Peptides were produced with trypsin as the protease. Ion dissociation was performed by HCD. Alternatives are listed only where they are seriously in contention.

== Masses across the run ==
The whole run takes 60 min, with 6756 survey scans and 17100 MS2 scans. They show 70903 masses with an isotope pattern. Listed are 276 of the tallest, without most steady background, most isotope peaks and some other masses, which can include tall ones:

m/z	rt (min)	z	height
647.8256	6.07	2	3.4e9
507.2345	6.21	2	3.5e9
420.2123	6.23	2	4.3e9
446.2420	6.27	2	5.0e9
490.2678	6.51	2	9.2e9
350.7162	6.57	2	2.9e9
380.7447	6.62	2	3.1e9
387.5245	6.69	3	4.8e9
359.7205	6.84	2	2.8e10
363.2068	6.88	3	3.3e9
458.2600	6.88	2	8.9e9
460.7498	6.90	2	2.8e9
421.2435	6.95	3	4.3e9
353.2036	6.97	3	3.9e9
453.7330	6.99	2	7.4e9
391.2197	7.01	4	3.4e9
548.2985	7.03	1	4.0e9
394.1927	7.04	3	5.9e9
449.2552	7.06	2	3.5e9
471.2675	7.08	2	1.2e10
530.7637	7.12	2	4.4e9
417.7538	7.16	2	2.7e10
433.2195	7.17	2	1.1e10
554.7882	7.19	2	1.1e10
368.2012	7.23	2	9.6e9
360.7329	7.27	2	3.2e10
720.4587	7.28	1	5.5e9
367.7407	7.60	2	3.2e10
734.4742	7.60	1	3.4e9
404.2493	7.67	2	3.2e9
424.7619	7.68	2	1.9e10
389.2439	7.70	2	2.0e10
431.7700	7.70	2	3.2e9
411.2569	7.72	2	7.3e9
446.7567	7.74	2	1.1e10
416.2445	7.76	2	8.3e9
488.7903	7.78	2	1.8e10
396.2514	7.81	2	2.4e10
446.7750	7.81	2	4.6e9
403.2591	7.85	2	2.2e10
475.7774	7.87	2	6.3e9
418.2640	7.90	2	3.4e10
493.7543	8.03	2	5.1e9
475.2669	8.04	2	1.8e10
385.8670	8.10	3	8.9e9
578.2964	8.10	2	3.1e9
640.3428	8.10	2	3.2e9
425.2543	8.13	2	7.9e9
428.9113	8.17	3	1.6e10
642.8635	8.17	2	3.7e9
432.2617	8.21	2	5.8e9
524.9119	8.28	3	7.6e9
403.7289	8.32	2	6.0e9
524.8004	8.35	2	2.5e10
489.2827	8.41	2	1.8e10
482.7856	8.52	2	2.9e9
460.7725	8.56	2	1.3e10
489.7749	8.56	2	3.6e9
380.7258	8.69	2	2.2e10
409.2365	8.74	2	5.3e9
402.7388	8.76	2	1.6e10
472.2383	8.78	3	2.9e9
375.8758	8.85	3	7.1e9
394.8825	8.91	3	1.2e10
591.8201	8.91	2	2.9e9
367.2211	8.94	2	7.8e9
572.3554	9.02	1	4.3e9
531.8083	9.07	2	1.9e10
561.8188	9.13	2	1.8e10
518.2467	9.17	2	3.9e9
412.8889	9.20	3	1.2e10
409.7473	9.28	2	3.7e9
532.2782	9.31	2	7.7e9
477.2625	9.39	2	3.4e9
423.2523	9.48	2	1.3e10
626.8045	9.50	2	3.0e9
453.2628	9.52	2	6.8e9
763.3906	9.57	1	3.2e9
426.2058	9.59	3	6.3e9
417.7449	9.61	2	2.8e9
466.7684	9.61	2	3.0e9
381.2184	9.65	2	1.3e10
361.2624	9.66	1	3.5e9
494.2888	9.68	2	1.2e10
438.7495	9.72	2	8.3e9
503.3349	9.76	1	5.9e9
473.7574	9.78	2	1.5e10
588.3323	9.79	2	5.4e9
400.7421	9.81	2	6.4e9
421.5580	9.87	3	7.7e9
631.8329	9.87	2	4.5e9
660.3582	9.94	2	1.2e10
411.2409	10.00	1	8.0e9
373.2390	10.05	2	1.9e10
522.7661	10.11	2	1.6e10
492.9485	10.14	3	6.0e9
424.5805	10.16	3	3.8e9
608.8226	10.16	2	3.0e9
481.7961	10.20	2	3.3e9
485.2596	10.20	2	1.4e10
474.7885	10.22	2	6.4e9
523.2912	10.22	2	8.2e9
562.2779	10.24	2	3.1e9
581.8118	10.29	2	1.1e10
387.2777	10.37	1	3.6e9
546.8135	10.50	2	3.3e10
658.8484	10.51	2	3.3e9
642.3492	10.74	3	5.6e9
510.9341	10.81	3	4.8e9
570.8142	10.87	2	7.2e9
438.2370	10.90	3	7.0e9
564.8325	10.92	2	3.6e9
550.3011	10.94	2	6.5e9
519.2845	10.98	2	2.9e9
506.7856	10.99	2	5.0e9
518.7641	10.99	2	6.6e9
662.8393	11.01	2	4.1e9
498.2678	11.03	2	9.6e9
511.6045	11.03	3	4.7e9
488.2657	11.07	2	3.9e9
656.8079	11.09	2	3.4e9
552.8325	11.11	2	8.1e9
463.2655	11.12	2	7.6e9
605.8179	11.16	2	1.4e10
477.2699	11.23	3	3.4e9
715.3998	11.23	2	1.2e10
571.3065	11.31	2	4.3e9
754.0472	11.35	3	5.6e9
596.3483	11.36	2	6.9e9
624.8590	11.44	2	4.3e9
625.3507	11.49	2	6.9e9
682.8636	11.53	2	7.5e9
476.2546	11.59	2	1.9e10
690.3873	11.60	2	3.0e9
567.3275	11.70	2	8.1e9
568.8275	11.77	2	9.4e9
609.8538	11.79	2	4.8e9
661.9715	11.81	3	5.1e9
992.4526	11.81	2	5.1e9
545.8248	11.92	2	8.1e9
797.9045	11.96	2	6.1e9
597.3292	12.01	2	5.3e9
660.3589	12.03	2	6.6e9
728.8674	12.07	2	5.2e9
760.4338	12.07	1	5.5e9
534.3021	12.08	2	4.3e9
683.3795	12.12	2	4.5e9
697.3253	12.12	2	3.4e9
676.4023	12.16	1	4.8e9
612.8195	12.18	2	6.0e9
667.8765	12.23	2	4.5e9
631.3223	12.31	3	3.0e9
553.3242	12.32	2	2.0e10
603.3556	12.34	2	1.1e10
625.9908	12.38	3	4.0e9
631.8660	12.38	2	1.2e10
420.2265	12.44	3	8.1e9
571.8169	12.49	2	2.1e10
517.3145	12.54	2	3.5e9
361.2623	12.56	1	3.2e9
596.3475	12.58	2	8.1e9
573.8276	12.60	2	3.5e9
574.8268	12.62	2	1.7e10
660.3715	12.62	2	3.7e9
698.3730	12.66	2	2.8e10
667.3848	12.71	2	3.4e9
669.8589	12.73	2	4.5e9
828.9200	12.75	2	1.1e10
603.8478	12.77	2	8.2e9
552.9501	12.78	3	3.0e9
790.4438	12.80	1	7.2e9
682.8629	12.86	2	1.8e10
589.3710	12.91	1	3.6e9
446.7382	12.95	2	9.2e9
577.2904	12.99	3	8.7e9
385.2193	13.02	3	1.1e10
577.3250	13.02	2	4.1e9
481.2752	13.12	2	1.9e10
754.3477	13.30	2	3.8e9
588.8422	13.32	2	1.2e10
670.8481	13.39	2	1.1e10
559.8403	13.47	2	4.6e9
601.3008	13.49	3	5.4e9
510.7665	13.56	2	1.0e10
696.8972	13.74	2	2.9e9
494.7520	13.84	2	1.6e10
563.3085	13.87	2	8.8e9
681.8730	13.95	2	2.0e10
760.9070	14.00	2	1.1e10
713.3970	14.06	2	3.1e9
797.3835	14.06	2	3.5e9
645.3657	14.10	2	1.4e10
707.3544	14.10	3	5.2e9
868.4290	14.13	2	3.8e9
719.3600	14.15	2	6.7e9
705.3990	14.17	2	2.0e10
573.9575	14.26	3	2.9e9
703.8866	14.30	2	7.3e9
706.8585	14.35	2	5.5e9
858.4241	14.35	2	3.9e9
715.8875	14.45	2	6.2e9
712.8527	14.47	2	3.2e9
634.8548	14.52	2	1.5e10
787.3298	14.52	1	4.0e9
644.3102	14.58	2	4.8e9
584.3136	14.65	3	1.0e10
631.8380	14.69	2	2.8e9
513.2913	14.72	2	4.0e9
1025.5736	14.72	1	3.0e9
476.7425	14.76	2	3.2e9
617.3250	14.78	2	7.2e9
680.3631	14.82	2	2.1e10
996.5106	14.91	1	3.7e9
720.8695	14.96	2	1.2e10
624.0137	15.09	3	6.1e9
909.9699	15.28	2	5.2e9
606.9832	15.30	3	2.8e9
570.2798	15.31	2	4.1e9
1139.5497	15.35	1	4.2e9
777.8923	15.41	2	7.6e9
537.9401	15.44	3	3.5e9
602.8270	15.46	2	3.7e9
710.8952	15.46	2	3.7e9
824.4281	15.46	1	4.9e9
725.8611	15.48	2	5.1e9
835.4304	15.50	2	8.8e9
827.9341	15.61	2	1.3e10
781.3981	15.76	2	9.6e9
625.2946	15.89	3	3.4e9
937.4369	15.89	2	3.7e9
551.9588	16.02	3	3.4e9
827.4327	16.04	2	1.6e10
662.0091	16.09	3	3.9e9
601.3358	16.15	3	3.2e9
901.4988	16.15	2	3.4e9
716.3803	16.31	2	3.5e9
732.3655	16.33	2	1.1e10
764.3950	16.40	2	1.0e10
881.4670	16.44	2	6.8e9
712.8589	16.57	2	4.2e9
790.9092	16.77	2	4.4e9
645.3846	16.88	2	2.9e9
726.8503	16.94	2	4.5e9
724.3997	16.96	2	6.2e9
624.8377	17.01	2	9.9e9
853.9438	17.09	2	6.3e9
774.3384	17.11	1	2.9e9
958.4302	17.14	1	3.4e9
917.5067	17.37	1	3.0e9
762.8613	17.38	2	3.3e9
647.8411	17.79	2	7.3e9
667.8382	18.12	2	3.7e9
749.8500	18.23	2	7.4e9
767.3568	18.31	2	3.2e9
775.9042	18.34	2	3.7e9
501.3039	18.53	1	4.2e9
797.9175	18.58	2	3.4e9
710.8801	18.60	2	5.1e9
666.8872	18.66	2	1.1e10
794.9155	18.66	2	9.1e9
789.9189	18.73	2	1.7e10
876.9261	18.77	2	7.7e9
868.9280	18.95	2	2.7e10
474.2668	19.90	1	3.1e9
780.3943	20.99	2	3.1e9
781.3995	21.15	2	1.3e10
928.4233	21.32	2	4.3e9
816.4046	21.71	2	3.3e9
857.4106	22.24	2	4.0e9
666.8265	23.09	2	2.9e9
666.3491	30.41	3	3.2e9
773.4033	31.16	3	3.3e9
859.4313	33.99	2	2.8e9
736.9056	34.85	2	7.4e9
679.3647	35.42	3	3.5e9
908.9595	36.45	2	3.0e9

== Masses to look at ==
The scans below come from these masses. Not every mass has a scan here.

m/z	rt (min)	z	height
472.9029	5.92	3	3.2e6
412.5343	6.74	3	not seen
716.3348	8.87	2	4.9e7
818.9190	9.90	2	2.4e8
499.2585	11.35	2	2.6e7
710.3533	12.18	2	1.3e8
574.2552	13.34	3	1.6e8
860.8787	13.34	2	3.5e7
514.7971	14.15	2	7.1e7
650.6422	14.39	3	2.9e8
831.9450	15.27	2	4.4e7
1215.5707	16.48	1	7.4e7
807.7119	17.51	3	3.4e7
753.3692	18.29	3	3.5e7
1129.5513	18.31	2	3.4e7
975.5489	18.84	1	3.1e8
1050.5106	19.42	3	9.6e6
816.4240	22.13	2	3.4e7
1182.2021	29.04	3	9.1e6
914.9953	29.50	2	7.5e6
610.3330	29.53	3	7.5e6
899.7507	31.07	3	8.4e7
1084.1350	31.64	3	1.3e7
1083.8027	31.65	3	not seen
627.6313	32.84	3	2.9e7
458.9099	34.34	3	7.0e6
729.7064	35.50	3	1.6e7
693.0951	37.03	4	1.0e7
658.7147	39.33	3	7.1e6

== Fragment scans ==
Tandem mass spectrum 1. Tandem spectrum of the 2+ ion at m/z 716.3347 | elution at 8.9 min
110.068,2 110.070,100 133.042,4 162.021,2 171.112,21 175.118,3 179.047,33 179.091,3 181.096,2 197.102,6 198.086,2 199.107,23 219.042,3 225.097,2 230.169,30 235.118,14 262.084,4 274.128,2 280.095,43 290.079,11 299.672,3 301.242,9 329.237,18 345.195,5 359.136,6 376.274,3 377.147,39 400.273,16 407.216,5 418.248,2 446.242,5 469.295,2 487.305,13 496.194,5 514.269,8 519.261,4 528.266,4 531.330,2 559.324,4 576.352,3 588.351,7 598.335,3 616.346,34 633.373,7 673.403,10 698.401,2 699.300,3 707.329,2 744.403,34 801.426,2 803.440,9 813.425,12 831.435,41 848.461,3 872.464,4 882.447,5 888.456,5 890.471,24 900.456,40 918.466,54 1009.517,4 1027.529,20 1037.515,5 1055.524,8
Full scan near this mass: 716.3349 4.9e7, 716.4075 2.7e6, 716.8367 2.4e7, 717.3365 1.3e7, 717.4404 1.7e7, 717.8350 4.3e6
Best match: (tmt)-VASEQSSHPTC(cam) - 99%
Peak assignments: {"179.047": "y_1", "280.095": "y_2", "377.147": "y_3", "329.237": "b_1", "400.273": "b_2", "487.305": "b_3", "616.346": "b_4", "744.403": "b_5", "831.435": "b_6", "918.466": "b_7", "1055.524": "b_8", "528.266": "b_8 2+", "262.084": "y_2-H2O", "359.136": "y_3-H2O", "496.194": "y_4-H2O", "469.295": "b_3-H2O", "598.335": "b_4-H2O", "813.425": "b_6-H2O", "900.456": "b_7-H2O", "1037.515": "b_8-H2O", "519.261": "b_8-H2O 2+", "301.242": "a_1", "588.351": "a_4", "803.440": "a_6", "890.471": "a_7", "1027.529": "a_8", "707.329": "p-H2O 2+", "171.112": "int. PT-CO", "181.096": "int. PT-H2O", "197.102": "int. SH-CO", "199.107": "int. PT", "225.097": "int. SH", "235.118": "int. HP", "110.070": "H immonium", "133.042": "C(cam) immonium", "230.169": "intact tag"}

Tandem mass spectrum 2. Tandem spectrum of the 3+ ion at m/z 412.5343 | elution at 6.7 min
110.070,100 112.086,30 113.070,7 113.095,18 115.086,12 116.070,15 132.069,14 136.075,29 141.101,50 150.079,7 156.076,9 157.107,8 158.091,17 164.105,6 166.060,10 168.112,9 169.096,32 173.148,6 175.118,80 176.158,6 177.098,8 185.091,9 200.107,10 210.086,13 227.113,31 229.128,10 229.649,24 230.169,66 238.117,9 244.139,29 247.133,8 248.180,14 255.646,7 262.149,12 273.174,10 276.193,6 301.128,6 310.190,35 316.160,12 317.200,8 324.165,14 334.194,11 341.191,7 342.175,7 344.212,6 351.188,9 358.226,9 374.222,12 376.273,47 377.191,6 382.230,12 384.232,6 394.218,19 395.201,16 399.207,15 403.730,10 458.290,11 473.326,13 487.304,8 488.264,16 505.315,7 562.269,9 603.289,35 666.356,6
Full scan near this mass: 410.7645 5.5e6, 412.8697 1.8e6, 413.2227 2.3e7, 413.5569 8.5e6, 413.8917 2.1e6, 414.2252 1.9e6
Best match: (tmt)-GSNDAYHSR - 99%
Peak assignments: {"175.118": "y_1", "262.149": "y_2", "399.207": "y_3", "200.107": "y_3 2+", "562.269": "y_4", "374.222": "b_2", "488.264": "b_3", "603.289": "b_4", "157.107": "y_1-H2O", "158.091": "y_1-NH3", "244.139": "y_2-H2O", "110.070": "H immonium", "112.086": "R-NH3 immonium", "136.075": "Y immonium", "230.169": "intact tag"}

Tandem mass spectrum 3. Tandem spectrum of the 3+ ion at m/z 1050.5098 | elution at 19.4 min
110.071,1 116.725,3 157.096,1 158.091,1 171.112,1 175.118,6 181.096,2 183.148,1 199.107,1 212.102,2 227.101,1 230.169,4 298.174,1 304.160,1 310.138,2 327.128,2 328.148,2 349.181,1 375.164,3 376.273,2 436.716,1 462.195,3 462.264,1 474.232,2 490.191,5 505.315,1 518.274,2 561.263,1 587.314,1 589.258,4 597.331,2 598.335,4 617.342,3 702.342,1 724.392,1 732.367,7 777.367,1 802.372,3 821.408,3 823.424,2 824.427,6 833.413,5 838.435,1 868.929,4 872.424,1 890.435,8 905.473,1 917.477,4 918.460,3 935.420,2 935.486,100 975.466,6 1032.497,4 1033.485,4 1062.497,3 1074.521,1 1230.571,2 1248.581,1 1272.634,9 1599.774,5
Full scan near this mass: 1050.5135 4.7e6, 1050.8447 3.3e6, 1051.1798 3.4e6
Best match: (tmt)-SNSVDTGPSSSLSTPTEPLSPTSSLGEER selected as M+1 - 99%
Peak assignments: {"175.118": "y_1", "304.160": "y_2", "777.367": "y_7", "975.466": "y_9", "1062.497": "y_10", "1272.634": "y_12", "1599.774": "y_15", "518.274": "b_3", "617.342": "b_4", "732.367": "b_5", "833.413": "b_6", "890.435": "b_7", "1074.521": "b_9", "1248.581": "b_11", "158.091": "y_1-NH3", "872.424": "b_7-H2O", "1230.571": "b_11-H2O", "298.174": "int. PLS", "310.138": "int. PTE-H2O", "328.148": "int. PTE", "230.169": "intact tag"}

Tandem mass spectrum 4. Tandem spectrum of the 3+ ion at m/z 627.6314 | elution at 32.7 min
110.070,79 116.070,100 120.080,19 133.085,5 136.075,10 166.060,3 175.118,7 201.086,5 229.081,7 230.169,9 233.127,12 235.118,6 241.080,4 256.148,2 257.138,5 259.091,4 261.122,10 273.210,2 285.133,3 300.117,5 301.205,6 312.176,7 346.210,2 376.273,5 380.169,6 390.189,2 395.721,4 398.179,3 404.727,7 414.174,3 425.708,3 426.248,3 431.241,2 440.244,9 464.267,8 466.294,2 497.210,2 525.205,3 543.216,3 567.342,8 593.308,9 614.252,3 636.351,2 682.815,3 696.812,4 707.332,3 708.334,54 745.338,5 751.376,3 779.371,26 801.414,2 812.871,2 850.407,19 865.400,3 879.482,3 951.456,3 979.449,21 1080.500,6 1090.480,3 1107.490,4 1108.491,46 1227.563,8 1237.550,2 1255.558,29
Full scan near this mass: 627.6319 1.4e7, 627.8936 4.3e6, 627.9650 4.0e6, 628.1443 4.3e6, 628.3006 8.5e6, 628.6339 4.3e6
Best match: (tmt)-AYEDAAEEFHPYIP - 99%
Peak assignments: {"116.070": "y_1", "301.205": "b_1", "464.267": "b_2", "593.308": "b_3", "708.334": "b_4", "779.371": "b_5", "850.407": "b_6", "979.449": "b_7", "1108.491": "b_8", "1255.558": "b_9", "696.812": "b_10 2+", "745.338": "b_11 2+", "1090.480": "b_8-H2O", "1237.550": "b_9-H2O", "273.210": "a_1", "751.376": "a_5", "951.456": "a_7", "1080.500": "a_8", "1227.563": "a_9", "201.086": "int. AE", "233.127": "int. PY-CO", "235.118": "int. HP", "241.080": "int. EE-H2O", "257.138": "int. FH-CO", "259.091": "int. EE", "261.122": "int. PY", "285.133": "int. FH", "398.179": "int. HPY", "414.174": "int. EFH", "543.216": "int. EEFH", "110.070": "H immonium", "120.080": "F immonium", "136.075": "Y immonium", "230.169": "intact tag"}

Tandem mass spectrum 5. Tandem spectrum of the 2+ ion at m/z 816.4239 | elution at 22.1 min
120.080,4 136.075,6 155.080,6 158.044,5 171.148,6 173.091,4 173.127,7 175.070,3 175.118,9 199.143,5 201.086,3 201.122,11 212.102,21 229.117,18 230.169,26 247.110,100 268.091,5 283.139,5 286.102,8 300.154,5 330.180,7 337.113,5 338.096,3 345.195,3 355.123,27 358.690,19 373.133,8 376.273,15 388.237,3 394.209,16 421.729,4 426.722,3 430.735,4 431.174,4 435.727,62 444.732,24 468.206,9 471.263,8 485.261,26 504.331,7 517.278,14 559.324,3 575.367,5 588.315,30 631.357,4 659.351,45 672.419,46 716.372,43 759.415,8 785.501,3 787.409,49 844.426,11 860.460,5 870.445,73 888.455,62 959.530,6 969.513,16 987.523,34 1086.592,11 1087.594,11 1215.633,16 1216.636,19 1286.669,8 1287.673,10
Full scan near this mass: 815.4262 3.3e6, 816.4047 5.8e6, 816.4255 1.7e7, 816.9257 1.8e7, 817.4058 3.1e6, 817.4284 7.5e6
Best match: (tmt)-GTEAAGATVVEAVPM - 99%
Peak assignments: {"247.110": "y_2", "388.237": "b_2", "517.278": "b_3", "588.315": "b_4", "659.351": "b_5", "716.372": "b_6", "787.409": "b_7", "888.455": "b_8", "987.523": "b_9", "1086.592": "b_10", "1215.633": "b_11", "1286.669": "b_12", "870.445": "b_8-H2O", "969.513": "b_9-H2O", "631.357": "a_5", "759.415": "a_7", "860.460": "a_8", "959.530": "a_9", "155.080": "int. AT-H2O", "171.148": "int. VV-CO", "173.091": "int. AT", "173.127": "int. TV-CO", "199.143": "int. VV", "201.086": "int. EA", "201.122": "int. TV", "229.117": "int. VE", "300.154": "int. VEA", "230.169": "intact tag", "1087.594": "b_10 isotope", "1216.636": "b_11 isotope", "1287.673": "b_12 isotope"}

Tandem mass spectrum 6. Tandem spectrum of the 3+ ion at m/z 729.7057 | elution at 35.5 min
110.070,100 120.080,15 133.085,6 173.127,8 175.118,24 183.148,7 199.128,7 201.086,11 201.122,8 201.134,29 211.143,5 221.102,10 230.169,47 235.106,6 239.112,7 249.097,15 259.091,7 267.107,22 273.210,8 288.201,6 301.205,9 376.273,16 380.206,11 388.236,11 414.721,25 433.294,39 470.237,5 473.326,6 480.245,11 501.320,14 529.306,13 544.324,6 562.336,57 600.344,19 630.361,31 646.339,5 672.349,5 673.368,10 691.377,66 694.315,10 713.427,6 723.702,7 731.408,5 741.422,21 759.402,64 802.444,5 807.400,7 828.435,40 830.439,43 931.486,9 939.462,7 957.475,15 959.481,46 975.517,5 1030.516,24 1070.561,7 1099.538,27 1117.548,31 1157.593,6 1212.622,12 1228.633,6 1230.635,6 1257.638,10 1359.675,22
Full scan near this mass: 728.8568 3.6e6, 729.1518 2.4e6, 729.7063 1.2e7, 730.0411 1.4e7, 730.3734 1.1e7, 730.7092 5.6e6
Best match: (tmt)-ASLEEAEASLEHEEGK(tmt) - 99%
Peak assignments: {"376.273": "y_1", "433.294": "y_2", "562.336": "y_3", "691.377": "y_4", "828.435": "y_5", "414.721": "y_5 2+", "957.475": "y_6", "1070.561": "y_7", "1157.593": "y_8", "1228.633": "y_9", "301.205": "b_1", "388.236": "b_2", "501.320": "b_3", "630.361": "b_4", "759.402": "b_5", "830.439": "b_6", "959.481": "b_7", "1030.516": "b_8", "1117.548": "b_9", "1230.635": "b_10", "1359.675": "b_11", "544.324": "y_3-H2O", "673.368": "y_4-H2O", "939.462": "y_6-H2O", "470.237": "y_6-H2O 2+", "1099.538": "b_9-H2O", "1212.622": "b_10-H2O", "273.210": "a_1", "473.326": "a_3", "731.408": "a_5", "802.444": "a_6", "931.486": "a_7", "723.702": "p-H2O 3+", "173.127": "int. SL-CO", "201.086": "int. EA", "201.122": "int. SL", "239.112": "int. EH-CO", "249.097": "int. EH-H2O", "259.091": "int. EE", "267.107": "int. EH", "110.070": "H immonium", "230.169": "intact tag"}

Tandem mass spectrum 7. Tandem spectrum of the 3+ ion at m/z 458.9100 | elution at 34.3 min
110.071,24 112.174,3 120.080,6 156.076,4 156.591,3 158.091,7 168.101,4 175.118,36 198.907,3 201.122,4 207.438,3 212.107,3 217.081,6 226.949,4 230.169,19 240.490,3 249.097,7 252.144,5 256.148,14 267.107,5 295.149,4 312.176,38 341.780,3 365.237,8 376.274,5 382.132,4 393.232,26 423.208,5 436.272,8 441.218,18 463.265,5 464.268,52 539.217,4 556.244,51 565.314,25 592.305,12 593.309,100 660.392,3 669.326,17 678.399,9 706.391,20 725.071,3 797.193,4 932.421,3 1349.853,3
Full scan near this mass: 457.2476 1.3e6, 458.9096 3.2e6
Best match: (tmt)-YAELLDEHR - 99%
Peak assignments: {"175.118": "y_1", "312.176": "y_2", "156.591": "y_2 2+", "441.218": "y_3", "556.244": "y_4", "669.326": "y_5", "393.232": "b_1", "464.268": "b_2", "593.309": "b_3", "706.391": "b_4", "158.091": "y_1-NH3", "295.149": "y_2-NH3", "423.208": "y_3-H2O", "212.107": "y_3-H2O 2+", "539.217": "y_4-NH3", "365.237": "a_1", "436.272": "a_2", "565.314": "a_3", "678.399": "a_4", "249.097": "int. EH-H2O", "267.107": "int. EH", "382.132": "int. DEH", "110.071": "H immonium", "230.169": "intact tag"}

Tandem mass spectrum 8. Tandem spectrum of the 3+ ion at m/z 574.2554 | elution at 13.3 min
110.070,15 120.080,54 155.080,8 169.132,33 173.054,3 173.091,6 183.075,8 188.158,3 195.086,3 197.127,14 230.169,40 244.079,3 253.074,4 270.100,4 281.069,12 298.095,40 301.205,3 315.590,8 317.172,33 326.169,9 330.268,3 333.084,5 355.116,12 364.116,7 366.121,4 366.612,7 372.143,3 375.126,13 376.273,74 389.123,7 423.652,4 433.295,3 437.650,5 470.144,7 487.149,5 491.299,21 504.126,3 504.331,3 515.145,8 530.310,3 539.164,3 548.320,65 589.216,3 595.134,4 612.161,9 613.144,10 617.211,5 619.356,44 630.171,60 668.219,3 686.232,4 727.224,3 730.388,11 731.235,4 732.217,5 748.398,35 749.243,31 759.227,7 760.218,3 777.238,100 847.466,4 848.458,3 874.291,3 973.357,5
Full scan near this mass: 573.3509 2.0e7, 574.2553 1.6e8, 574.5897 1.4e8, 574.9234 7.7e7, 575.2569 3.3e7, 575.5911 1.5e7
Best match: C(cam)HGC(cam)DFPVEAGDK(tmt) - 99%
Peak assignments: {"376.273": "y_1", "491.299": "y_2", "548.320": "y_3", "619.356": "y_4", "748.398": "y_5", "847.466": "y_6", "298.095": "b_2", "355.116": "b_3", "515.145": "b_4", "630.171": "b_5", "315.590": "b_5 2+", "777.238": "b_6", "389.123": "b_6 2+", "874.291": "b_7", "437.650": "b_7 2+", "973.357": "b_8", "530.310": "y_3-H2O", "730.388": "y_5-H2O", "612.161": "b_5-H2O", "759.227": "b_6-H2O", "270.100": "a_2", "487.149": "a_4", "749.243": "a_6", "169.132": "int. PV-CO", "173.054": "int. GD", "195.086": "int. HG", "197.127": "int. PV", "326.169": "int. PVE", "333.084": "int. GC(cam)D", "470.144": "int. HGC(cam)D", "110.070": "H immonium", "120.080": "F immonium", "230.169": "intact tag"}

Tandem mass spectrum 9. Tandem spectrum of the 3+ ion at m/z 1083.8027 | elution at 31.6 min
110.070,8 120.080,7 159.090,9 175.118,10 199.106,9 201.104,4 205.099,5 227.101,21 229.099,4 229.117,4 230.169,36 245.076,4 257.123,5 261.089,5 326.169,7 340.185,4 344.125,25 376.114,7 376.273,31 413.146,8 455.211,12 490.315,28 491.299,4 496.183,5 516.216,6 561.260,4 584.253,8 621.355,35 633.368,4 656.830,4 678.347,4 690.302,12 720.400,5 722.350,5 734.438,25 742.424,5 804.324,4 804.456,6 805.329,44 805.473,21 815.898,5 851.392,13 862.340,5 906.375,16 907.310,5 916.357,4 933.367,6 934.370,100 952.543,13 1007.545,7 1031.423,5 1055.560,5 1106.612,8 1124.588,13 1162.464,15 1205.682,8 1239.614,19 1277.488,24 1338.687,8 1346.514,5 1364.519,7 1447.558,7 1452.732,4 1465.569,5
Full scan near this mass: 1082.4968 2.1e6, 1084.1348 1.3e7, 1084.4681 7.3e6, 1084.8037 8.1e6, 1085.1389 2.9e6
Best match: (tmt)-GNC(cam)EDEPMDSTMEDAVDGDFALMNK(tmt) - 99%
Peak assignments: {"376.273": "y_1", "490.315": "y_2", "621.355": "y_3", "734.438": "y_4", "805.473": "y_5", "952.543": "y_6", "1124.588": "y_8", "1239.614": "y_9", "1338.687": "y_10", "561.260": "b_3", "690.302": "b_4", "805.329": "b_5", "934.370": "b_6", "1031.423": "b_7", "1162.464": "b_8", "1277.488": "b_9", "1364.519": "b_10", "1465.569": "b_11", "916.357": "b_6-H2O", "1346.514": "b_10-H2O", "1447.558": "b_11-H2O", "906.375": "a_6", "199.106": "int. EP-CO", "201.104": "int. PM-CO", "227.101": "int. EP", "229.099": "int. PM", "245.076": "int. ED", "261.089": "int. ME", "344.125": "int. PMD", "376.114": "int. MED", "120.080": "F immonium", "230.169": "intact tag"}

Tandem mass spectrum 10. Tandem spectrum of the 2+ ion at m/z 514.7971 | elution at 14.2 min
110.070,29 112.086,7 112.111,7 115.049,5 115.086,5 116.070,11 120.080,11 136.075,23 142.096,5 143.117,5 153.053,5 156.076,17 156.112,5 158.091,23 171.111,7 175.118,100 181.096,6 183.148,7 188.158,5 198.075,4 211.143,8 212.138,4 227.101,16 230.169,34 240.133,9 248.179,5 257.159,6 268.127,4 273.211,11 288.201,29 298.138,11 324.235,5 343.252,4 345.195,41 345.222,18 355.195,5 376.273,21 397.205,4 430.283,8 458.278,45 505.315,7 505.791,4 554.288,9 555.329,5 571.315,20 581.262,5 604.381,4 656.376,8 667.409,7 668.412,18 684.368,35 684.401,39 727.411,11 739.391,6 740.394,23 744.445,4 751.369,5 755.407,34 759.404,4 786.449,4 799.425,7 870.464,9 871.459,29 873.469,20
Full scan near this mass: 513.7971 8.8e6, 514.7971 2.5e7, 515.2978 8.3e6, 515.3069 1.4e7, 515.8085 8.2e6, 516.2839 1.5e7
Best match: (tmt)-DLPEAVR - 99%
Peak assignments: {"175.118": "y_1", "345.222": "y_3", "571.315": "y_5", "684.401": "y_6", "345.195": "b_1", "458.278": "b_2", "555.329": "b_3", "684.368": "b_4", "755.407": "b_5", "158.091": "y_1-NH3", "257.159": "y_2-NH3", "554.288": "y_5-NH3", "430.283": "a_2", "656.376": "a_4", "727.411": "a_5", "505.791": "p-H2O 2+", "143.117": "int. AV-CO", "171.111": "int. AV", "183.148": "int. LP-CO", "211.143": "int. LP", "227.101": "int. PE", "298.138": "int. PEA", "397.205": "int. PEAV", "112.086": "R-NH3 immonium", "230.169": "intact tag"}

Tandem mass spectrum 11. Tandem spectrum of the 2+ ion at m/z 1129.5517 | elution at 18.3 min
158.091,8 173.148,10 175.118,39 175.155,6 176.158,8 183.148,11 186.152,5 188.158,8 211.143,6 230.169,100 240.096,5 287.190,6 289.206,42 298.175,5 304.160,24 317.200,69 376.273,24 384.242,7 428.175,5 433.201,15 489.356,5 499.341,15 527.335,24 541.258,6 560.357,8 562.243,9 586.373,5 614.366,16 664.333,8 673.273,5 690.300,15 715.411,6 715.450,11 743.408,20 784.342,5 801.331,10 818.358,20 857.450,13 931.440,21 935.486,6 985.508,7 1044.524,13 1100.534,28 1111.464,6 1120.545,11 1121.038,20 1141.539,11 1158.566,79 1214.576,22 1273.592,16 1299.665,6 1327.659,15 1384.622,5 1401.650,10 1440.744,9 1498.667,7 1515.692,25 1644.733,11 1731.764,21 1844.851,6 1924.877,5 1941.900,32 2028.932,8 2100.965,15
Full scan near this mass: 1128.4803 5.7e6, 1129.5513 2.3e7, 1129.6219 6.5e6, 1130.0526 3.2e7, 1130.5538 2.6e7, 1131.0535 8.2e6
Best match: (tmt)-SPLSENQDNLLQQEEER - 99%
Peak assignments: {"175.118": "y_1", "304.160": "y_2", "433.201": "y_3", "562.243": "y_4", "690.300": "y_5", "818.358": "y_6", "931.440": "y_7", "1044.524": "y_8", "1158.566": "y_9", "1273.592": "y_10", "1401.650": "y_11", "1515.692": "y_12", "1644.733": "y_13", "1731.764": "y_14", "1844.851": "y_15", "1941.900": "y_16", "317.200": "b_1", "527.335": "b_3", "614.366": "b_4", "743.408": "b_5", "857.450": "b_6", "985.508": "b_7", "1100.534": "b_8", "1214.576": "b_9", "1327.659": "b_10", "1440.744": "b_11", "158.091": "y_1-NH3", "673.273": "y_5-NH3", "801.331": "y_6-NH3", "1141.539": "y_9-NH3", "1384.622": "y_11-NH3", "1498.667": "y_12-NH3", "1924.877": "y_16-NH3", "289.206": "a_1", "499.341": "a_3", "586.373": "a_4", "715.411": "a_5", "1299.665": "a_10", "1120.545": "p-H2O 2+", "1121.038": "p-NH3 2+", "183.148": "int. PL-CO", "211.143": "int. PL", "298.175": "int. PLS", "541.258": "int. PLSEN", "230.169": "intact tag"}

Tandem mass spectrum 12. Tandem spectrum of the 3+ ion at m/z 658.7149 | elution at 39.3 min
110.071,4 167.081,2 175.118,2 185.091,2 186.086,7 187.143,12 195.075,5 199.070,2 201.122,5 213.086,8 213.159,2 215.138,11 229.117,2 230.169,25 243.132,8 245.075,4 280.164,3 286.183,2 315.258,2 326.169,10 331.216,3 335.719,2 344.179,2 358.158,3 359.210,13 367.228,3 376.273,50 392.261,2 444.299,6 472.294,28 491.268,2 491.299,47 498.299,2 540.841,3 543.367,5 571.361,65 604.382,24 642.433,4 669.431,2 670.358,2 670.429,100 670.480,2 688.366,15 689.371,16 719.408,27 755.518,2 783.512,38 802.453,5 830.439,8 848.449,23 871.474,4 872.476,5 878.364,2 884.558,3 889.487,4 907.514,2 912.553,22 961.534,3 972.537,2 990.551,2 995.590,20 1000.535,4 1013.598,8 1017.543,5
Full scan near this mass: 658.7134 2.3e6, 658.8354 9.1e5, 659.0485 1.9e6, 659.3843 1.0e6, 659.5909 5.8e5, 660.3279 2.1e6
Best match: (tmt)-EIVVLETLEDIDK(tmt) - 99%
Peak assignments: {"376.273": "y_1", "491.299": "y_2", "604.382": "y_3", "719.408": "y_4", "848.449": "y_5", "961.534": "y_6", "359.210": "b_1", "472.294": "b_2", "571.361": "b_3", "670.429": "b_4", "783.512": "b_5", "912.553": "b_6", "1013.598": "b_7", "830.439": "y_5-H2O", "995.590": "b_7-H2O", "331.216": "a_1", "444.299": "a_2", "543.367": "a_3", "642.433": "a_4", "755.518": "a_5", "884.558": "a_6", "187.143": "int. TL-CO", "201.122": "int. DI-CO", "213.159": "int. IV", "215.138": "int. TL", "229.117": "int. DI", "243.132": "int. LE", "245.075": "int. ED", "326.169": "int. LET-H2O", "344.179": "int. LET", "358.158": "int. LED", "230.169": "intact tag"}

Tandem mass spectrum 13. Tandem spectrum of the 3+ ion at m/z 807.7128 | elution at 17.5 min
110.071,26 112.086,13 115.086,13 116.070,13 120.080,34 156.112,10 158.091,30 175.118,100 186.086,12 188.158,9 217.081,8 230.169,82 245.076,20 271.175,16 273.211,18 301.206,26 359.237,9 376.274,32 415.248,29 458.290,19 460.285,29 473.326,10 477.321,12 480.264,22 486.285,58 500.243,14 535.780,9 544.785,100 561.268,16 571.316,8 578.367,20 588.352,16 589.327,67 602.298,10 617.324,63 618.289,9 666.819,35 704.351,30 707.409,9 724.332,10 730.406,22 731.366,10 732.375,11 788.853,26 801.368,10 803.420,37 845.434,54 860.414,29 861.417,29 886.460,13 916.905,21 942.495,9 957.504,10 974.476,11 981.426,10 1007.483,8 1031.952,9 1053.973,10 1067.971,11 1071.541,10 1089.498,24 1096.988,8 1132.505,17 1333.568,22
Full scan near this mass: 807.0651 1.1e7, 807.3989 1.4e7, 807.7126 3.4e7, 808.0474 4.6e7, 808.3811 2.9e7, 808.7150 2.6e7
Best match: (tmt)-ANAMLDEDEDERVDETALR - 99%
Peak assignments: {"175.118": "y_1", "359.237": "y_3", "460.285": "y_4", "589.327": "y_5", "704.351": "y_6", "803.420": "y_7", "480.264": "y_8 2+", "544.785": "y_9 2+", "602.298": "y_10 2+", "666.819": "y_11 2+", "724.332": "y_12 2+", "788.853": "y_13 2+", "301.206": "b_1", "415.248": "b_2", "486.285": "b_3", "617.324": "b_4", "730.406": "b_5", "845.434": "b_6", "974.476": "b_7", "1089.498": "b_8", "1333.568": "b_10", "916.905": "b_14 2+", "981.426": "b_15 2+", "1031.952": "b_16 2+", "158.091": "y_1-NH3", "271.175": "y_2-NH3", "571.316": "y_5-H2O", "942.495": "y_8-NH3", "1071.541": "y_9-NH3", "535.780": "y_9-H2O 2+", "273.211": "a_1", "458.290": "a_3", "186.086": "int. NA", "217.081": "int. DE-CO", "245.076": "int. DE", "500.243": "int. DERV", "112.086": "R-NH3 immonium", "230.169": "intact tag"}

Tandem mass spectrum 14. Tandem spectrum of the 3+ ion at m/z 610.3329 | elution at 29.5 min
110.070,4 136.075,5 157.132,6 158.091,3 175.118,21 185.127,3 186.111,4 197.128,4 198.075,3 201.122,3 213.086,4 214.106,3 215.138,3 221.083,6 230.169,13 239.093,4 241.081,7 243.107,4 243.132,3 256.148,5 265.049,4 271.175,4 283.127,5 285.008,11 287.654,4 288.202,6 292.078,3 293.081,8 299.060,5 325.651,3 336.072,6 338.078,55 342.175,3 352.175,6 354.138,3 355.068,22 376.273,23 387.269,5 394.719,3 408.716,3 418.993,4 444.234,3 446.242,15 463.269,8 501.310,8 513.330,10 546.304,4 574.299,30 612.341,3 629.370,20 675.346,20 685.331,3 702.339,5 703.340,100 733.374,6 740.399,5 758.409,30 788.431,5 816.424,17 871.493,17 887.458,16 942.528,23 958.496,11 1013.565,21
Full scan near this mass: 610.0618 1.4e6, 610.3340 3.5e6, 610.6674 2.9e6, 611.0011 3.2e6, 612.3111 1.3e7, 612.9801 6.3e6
Best match: (tmt)-SEQEIAALEQNVIR - 99%
Peak assignments: {"175.118": "y_1", "288.202": "y_2", "387.269": "y_3", "501.310": "y_4", "629.370": "y_5", "758.409": "y_6", "871.493": "y_7", "942.528": "y_8", "1013.565": "y_9", "446.242": "b_2", "574.299": "b_3", "703.340": "b_4", "816.424": "b_5", "887.458": "b_6", "958.496": "b_7", "158.091": "y_1-NH3", "271.175": "y_2-NH3", "612.341": "y_5-NH3", "740.399": "y_6-H2O", "685.331": "b_4-H2O", "546.304": "a_3", "675.346": "a_4", "788.431": "a_5", "157.132": "int. IA-CO", "185.127": "int. IA", "215.138": "int. EI-CO", "243.107": "int. QN", "243.132": "int. EI", "342.175": "int. QNV", "230.169": "intact tag"}

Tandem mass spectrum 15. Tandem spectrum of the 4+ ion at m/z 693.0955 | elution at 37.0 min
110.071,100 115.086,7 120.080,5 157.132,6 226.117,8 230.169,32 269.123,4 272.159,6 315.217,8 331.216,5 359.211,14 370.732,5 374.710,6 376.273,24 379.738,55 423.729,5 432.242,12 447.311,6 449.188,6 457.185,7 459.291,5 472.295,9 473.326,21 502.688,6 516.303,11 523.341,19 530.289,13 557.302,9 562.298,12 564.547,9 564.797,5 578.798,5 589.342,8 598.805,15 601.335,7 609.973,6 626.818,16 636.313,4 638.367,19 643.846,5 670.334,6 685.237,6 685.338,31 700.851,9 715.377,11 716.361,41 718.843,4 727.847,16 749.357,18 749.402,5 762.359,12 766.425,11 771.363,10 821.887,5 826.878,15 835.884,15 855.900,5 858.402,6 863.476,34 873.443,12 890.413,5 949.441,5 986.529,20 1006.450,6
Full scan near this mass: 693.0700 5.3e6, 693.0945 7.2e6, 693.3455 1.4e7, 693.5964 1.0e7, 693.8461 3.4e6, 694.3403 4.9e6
Best match: (tmt)-EIQ(deam)NGTLHESDSEHVPQDFK(tmt) - 50%; else (tmt)-EIQN(deam)GTLHESDSEHVPQDFK(tmt) - 45%
Same sequence; the site is what is uncertain.
Peak assignments (best match): {"376.273": "y_1", "523.341": "y_2", "638.367": "y_3", "766.425": "y_4", "863.476": "y_5", "432.242": "y_5 2+", "359.211": "b_1", "472.295": "b_2", "601.335": "b_3", "715.377": "b_4", "873.443": "b_6", "986.529": "b_7", "562.298": "b_8 2+", "626.818": "b_9 2+", "670.334": "b_10 2+", "727.847": "b_11 2+", "771.363": "b_12 2+", "835.884": "b_13 2+", "749.402": "y_4-NH3", "374.710": "y_4-H2O 2+", "423.729": "y_5-NH3 2+", "718.843": "b_11-H2O 2+", "762.359": "b_12-H2O 2+", "826.878": "b_13-H2O 2+", "331.216": "a_1", "226.117": "int. PQ", "272.159": "int. GTL", "110.071": "H immonium", "120.080": "F immonium", "230.169": "intact tag"}

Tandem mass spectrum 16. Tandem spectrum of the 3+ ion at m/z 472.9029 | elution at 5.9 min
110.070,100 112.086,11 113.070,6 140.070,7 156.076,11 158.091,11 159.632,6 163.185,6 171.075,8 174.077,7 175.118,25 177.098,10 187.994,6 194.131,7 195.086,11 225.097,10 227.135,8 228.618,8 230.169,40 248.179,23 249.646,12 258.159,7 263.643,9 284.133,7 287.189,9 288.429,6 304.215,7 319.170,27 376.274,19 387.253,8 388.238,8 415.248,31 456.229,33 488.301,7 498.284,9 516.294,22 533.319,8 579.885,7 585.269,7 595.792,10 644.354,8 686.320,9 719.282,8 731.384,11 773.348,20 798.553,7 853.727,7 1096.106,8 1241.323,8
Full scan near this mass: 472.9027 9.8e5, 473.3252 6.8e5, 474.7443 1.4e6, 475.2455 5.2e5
Best match: (tmt)-GQTQSTEHSGR - 99%
Peak assignments: {"175.118": "y_1", "319.170": "y_3", "456.229": "y_4", "228.618": "y_4 2+", "585.269": "y_5", "686.320": "y_6", "773.348": "y_7", "287.189": "b_1", "415.248": "b_2", "516.294": "b_3", "644.354": "b_4", "731.384": "b_5", "158.091": "y_1-NH3", "284.133": "y_5-H2O 2+", "498.284": "b_3-H2O", "387.253": "a_2", "488.301": "a_3", "225.097": "int. HS", "110.070": "H immonium", "112.086": "R-NH3 immonium", "230.169": "intact tag"}

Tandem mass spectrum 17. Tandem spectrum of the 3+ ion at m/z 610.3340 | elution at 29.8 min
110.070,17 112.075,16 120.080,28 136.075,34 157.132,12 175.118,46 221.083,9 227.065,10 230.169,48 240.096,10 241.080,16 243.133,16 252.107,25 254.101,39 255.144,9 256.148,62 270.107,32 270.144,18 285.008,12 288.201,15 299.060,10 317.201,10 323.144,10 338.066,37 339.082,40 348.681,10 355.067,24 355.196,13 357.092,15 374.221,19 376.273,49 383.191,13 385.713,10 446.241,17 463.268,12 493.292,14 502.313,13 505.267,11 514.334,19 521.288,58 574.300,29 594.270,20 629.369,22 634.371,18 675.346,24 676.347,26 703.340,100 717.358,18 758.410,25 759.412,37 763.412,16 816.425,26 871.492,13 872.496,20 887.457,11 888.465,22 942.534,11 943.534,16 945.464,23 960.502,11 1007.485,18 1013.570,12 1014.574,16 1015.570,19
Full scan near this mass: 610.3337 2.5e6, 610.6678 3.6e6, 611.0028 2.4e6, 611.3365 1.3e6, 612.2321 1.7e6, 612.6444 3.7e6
The same precursor as scan 14 and at about the same time. Shared peaks include scan 14's b_6, y_1, y_2, y_5, y_6, y_7, y_8 and y_9.
Best match: (tmt)-SEQEIAALEQNVIR - 99%
Peak assignments: {"175.118": "y_1", "288.201": "y_2", "629.369": "y_5", "758.410": "y_6", "871.492": "y_7", "942.534": "y_8", "1013.570": "y_9", "317.201": "b_1", "446.241": "b_2", "574.300": "b_3", "703.340": "b_4", "816.425": "b_5", "887.457": "b_6", "675.346": "a_4", "230.169": "intact tag"}

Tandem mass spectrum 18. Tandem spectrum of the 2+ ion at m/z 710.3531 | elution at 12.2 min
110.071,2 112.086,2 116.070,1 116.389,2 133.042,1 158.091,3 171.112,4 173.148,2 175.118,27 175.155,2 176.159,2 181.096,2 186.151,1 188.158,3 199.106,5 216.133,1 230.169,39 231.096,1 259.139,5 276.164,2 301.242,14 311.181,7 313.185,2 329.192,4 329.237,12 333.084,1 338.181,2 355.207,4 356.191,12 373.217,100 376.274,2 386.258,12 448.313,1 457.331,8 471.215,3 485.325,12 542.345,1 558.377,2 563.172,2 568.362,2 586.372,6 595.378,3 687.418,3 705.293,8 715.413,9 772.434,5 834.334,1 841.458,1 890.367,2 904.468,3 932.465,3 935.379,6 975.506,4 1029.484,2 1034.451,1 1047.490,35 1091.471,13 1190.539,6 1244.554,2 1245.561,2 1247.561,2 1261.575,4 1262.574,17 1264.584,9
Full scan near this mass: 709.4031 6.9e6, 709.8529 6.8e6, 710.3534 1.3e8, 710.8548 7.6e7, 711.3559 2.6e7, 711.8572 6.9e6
Best match: (tmt)-VGVTEGC(cam)DPTR - 99%
Peak assignments: {"175.118": "y_1", "276.164": "y_2", "373.217": "y_3", "705.293": "y_6", "834.334": "y_7", "935.379": "y_8", "1034.451": "y_9", "1091.471": "y_10", "329.237": "b_1", "386.258": "b_2", "485.325": "b_3", "586.372": "b_4", "715.413": "b_5", "772.434": "b_6", "932.465": "b_7", "1047.490": "b_8", "158.091": "y_1-NH3", "259.139": "y_2-NH3", "355.207": "y_3-H2O", "356.191": "y_3-NH3", "471.215": "y_4-NH3", "568.362": "b_4-H2O", "1029.484": "b_8-H2O", "301.242": "a_1", "457.331": "a_3", "558.377": "a_4", "687.418": "a_5", "904.468": "a_7", "171.112": "int. PT-CO", "181.096": "int. PT-H2O", "199.106": "int. PT", "231.096": "int. TE", "333.084": "int. GC(cam)D", "112.086": "R-NH3 immonium", "133.042": "C(cam) immonium", "230.169": "intact tag"}

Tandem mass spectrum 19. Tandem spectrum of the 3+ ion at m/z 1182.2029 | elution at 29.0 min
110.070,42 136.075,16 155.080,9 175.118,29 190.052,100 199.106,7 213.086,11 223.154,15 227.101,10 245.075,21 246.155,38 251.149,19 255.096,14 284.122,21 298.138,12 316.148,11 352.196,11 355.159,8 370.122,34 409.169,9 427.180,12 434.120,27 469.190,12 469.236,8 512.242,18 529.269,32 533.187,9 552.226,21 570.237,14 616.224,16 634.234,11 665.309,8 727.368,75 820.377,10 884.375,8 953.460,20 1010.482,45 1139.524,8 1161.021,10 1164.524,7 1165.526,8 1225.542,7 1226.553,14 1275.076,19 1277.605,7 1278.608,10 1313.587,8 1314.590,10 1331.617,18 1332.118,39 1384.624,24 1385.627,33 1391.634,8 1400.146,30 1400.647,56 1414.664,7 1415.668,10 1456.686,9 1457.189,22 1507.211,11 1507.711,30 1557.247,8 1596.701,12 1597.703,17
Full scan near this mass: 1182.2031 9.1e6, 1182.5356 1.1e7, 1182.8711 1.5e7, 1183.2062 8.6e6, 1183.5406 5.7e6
Best match: (ac)-M(ox)EDVTLHIVERPYSGYPDASSEGPEPTPGEAR - 99%
Peak assignments: {"175.118": "y_1", "246.155": "y_2", "529.269": "y_5", "727.368": "y_7", "953.460": "y_9", "1010.482": "y_10", "1139.524": "y_11", "1226.553": "y_12", "1313.587": "y_13", "1384.624": "y_14", "1596.701": "y_16", "190.052": "b_1", "434.120": "b_3", "533.187": "b_4", "634.234": "b_5", "884.375": "b_7", "512.242": "y_5-NH3", "255.096": "b_2-CH4SO", "370.122": "b_3-CH4SO", "469.190": "b_4-CH4SO", "570.237": "b_5-CH4SO", "616.224": "b_5-H2O", "820.377": "b_7-CH4SO", "155.080": "int. GP", "199.106": "int. PT", "213.086": "int. PD", "223.154": "int. LH-CO", "227.101": "int. PE", "245.075": "int. ED", "251.149": "int. LH", "284.122": "int. PDA", "298.138": "int. DVT-H2O", "316.148": "int. DVT", "352.196": "int. TLH", "355.159": "int. PGEA", "110.070": "H immonium", "136.075": "Y immonium", "1314.590": "y_13 isotope", "1385.627": "y_14 isotope", "1597.703": "y_16 isotope"}

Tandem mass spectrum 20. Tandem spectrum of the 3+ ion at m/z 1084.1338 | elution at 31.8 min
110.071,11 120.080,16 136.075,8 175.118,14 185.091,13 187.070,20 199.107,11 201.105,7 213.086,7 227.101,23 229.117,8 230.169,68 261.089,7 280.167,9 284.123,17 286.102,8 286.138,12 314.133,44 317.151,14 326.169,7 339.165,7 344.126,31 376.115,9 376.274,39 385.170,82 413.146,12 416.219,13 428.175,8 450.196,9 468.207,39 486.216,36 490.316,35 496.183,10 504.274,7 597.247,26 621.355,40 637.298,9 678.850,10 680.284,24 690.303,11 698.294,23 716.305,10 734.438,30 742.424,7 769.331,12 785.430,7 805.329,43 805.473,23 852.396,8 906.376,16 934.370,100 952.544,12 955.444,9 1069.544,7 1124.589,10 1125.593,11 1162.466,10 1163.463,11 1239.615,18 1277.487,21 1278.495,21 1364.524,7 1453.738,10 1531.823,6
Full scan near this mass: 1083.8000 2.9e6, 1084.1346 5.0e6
Best match: (tmt)-GNC(cam)EDEPMDSTMEDAVDGDFALMNK(tmt) selected as M+1 - 99%
Peak assignments: {"376.274": "y_1", "490.316": "y_2", "621.355": "y_3", "734.438": "y_4", "805.473": "y_5", "952.544": "y_6", "1124.589": "y_8", "1239.615": "y_9", "690.303": "b_4", "805.329": "b_5", "934.370": "b_6", "1162.466": "b_8", "1277.487": "b_9", "1364.524": "b_10", "906.376": "a_6", "286.138": "int. DAV", "344.126": "int. PMD", "376.115": "int. MED", "120.080": "F immonium", "230.169": "intact tag", "1125.593": "y_8 isotope", "1163.463": "b_8 isotope", "1278.495": "b_9 isotope"}

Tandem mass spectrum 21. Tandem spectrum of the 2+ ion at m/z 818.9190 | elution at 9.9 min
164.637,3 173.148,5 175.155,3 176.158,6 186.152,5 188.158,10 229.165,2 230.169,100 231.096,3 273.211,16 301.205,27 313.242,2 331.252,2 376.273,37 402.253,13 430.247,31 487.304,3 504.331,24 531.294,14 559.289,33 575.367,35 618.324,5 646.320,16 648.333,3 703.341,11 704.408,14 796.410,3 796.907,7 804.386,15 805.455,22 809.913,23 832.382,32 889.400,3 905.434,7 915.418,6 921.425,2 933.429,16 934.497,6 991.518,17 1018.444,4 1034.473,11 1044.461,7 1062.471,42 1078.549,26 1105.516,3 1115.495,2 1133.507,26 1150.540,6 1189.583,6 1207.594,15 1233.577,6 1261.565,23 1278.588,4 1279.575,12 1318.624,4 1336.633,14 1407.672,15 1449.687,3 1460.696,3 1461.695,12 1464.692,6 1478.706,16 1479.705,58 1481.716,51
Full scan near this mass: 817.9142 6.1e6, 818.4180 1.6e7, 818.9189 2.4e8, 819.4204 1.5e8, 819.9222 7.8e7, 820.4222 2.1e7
Best match: (tmt)-AEESGETEAQK(tmt) - 99%
Peak assignments: {"376.273": "y_1", "504.331": "y_2", "575.367": "y_3", "704.408": "y_4", "805.455": "y_5", "934.497": "y_6", "991.518": "y_7", "1078.549": "y_8", "1207.594": "y_9", "1336.633": "y_10", "301.205": "b_1", "430.247": "b_2", "559.289": "b_3", "646.320": "b_4", "703.341": "b_5", "832.382": "b_6", "933.429": "b_7", "1062.471": "b_8", "1133.507": "b_9", "1261.565": "b_10", "487.304": "y_2-NH3", "1189.583": "y_9-H2O", "1318.624": "y_10-H2O", "915.418": "b_7-H2O", "1044.461": "b_8-H2O", "1115.495": "b_9-H2O", "273.211": "a_1", "402.253": "a_2", "531.294": "a_3", "618.324": "a_4", "804.386": "a_6", "905.434": "a_7", "1034.473": "a_8", "1105.516": "a_9", "1233.577": "a_10", "809.913": "p-H2O 2+", "231.096": "int. ET", "230.169": "intact tag"}

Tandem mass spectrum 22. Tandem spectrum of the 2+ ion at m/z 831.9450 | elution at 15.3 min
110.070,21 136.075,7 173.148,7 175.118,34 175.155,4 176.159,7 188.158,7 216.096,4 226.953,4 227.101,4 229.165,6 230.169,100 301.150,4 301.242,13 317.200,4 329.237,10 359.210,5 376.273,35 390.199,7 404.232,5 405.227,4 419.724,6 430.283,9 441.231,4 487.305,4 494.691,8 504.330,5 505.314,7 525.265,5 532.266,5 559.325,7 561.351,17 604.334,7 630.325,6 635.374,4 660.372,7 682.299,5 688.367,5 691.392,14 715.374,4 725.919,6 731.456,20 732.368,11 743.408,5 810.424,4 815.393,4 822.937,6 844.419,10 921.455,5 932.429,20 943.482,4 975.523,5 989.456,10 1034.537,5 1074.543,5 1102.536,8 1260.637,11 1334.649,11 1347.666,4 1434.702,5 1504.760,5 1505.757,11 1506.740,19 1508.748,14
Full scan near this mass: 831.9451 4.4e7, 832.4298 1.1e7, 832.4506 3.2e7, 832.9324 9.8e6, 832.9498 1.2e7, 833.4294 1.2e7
Best match: (tmt)-VTEEEDGLGQK(tmt) - 99%
Peak assignments: {"376.273": "y_1", "504.330": "y_2", "561.351": "y_3", "731.456": "y_5", "975.523": "y_7", "1334.649": "y_10", "329.237": "b_1", "430.283": "b_2", "559.325": "b_3", "688.367": "b_4", "932.429": "b_6", "989.456": "b_7", "1102.536": "b_8", "487.305": "y_2-NH3", "301.242": "a_1", "660.372": "a_4", "1074.543": "a_8", "822.937": "p-H2O 2+", "230.169": "intact tag"}

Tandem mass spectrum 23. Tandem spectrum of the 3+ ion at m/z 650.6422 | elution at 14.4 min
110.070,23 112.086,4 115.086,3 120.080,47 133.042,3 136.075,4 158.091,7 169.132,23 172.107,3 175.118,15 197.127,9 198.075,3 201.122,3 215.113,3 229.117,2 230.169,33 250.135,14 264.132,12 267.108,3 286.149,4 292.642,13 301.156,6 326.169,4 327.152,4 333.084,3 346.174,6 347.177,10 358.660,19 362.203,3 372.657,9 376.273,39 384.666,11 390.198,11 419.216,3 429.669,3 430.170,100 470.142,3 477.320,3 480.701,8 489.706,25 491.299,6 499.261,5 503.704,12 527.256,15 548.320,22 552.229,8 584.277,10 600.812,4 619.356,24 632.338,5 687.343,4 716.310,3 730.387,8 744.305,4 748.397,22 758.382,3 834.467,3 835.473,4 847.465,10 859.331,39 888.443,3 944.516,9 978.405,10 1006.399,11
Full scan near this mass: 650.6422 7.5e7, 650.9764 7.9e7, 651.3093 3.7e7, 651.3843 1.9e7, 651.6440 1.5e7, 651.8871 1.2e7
Against scan 8, the neutral mass is about 229.16 Da heavier. Recurring here: scan 8's y_1, y_2, y_3, y_4, y_5 and y_6. Moved by the same mass, divided by the ion's charge: that scan's b_2 to 527.256, b_3 to 584.277, b_4 to 744.305, b_5 to 859.331, b_5 2+ to 430.170.
Best match: (tmt)-C(cam)HGC(cam)DFPVEAGDK(tmt) - 99%
Peak assignments: {"376.273": "y_1", "491.299": "y_2", "548.320": "y_3", "619.356": "y_4", "748.397": "y_5", "847.465": "y_6", "944.516": "y_7", "390.198": "b_1", "527.256": "b_2", "264.132": "b_2 2+", "584.277": "b_3", "292.642": "b_3 2+", "744.305": "b_4", "372.657": "b_4 2+", "859.331": "b_5", "430.170": "b_5 2+", "1006.399": "b_6", "503.704": "b_6 2+", "552.229": "b_7 2+", "730.387": "y_5-H2O", "362.203": "a_1", "499.261": "a_2", "716.310": "a_4", "978.405": "a_6", "169.132": "int. PV-CO", "197.127": "int. PV", "201.122": "int. VE-CO", "229.117": "int. VE", "326.169": "int. PVE", "333.084": "int. GC(cam)D", "470.142": "int. HGC(cam)D", "110.070": "H immonium", "120.080": "F immonium", "133.042": "C(cam) immonium", "230.169": "intact tag"}

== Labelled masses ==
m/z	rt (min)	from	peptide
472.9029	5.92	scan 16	(tmt)-GQTQSTEHSGR
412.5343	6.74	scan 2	(tmt)-GSNDAYHSR
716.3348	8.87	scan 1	(tmt)-VASEQSSHPTC(cam)
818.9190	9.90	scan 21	(tmt)-AEESGETEAQK(tmt)
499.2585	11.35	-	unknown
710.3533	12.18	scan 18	(tmt)-VGVTEGC(cam)DPTR
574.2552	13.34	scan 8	C(cam)HGC(cam)DFPVEAGDK(tmt)
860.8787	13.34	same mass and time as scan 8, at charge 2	C(cam)HGC(cam)DFPVEAGDK(tmt)
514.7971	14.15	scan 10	(tmt)-DLPEAVR
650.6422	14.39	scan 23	(tmt)-C(cam)HGC(cam)DFPVEAGDK(tmt)
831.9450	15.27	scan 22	(tmt)-VTEEEDGLGQK(tmt)
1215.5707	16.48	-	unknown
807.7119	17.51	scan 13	(tmt)-ANAMLDEDEDERVDETALR
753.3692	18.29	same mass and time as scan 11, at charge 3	(tmt)-SPLSENQDNLLQQEEER
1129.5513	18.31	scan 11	(tmt)-SPLSENQDNLLQQEEER
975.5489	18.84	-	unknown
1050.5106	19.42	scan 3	(tmt)-SNSVDTGPSSSLSTPTEPLSPTSSLGEER selected as M+1
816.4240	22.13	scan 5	(tmt)-GTEAAGATVVEAVPM
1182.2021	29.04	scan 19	(ac)-M(ox)EDVTLHIVERPYSGYPDASSEGPEPTPGEAR
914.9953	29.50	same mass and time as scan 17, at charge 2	(tmt)-SEQEIAALEQNVIR
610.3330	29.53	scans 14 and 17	(tmt)-SEQEIAALEQNVIR
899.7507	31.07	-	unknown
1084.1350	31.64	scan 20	(tmt)-GNC(cam)EDEPMDSTMEDAVDGDFALMNK(tmt) selected as M+1
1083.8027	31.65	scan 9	(tmt)-GNC(cam)EDEPMDSTMEDAVDGDFALMNK(tmt)
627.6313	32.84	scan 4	(tmt)-AYEDAAEEFHPYIP
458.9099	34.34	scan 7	(tmt)-YAELLDEHR
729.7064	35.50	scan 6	(tmt)-ASLEEAEASLEHEEGK(tmt)
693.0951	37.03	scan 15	(tmt)-EIQ(deam)NGTLHESDSEHVPQDFK(tmt) (site uncertain)
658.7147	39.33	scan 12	(tmt)-EIVVLETLEDIDK(tmt)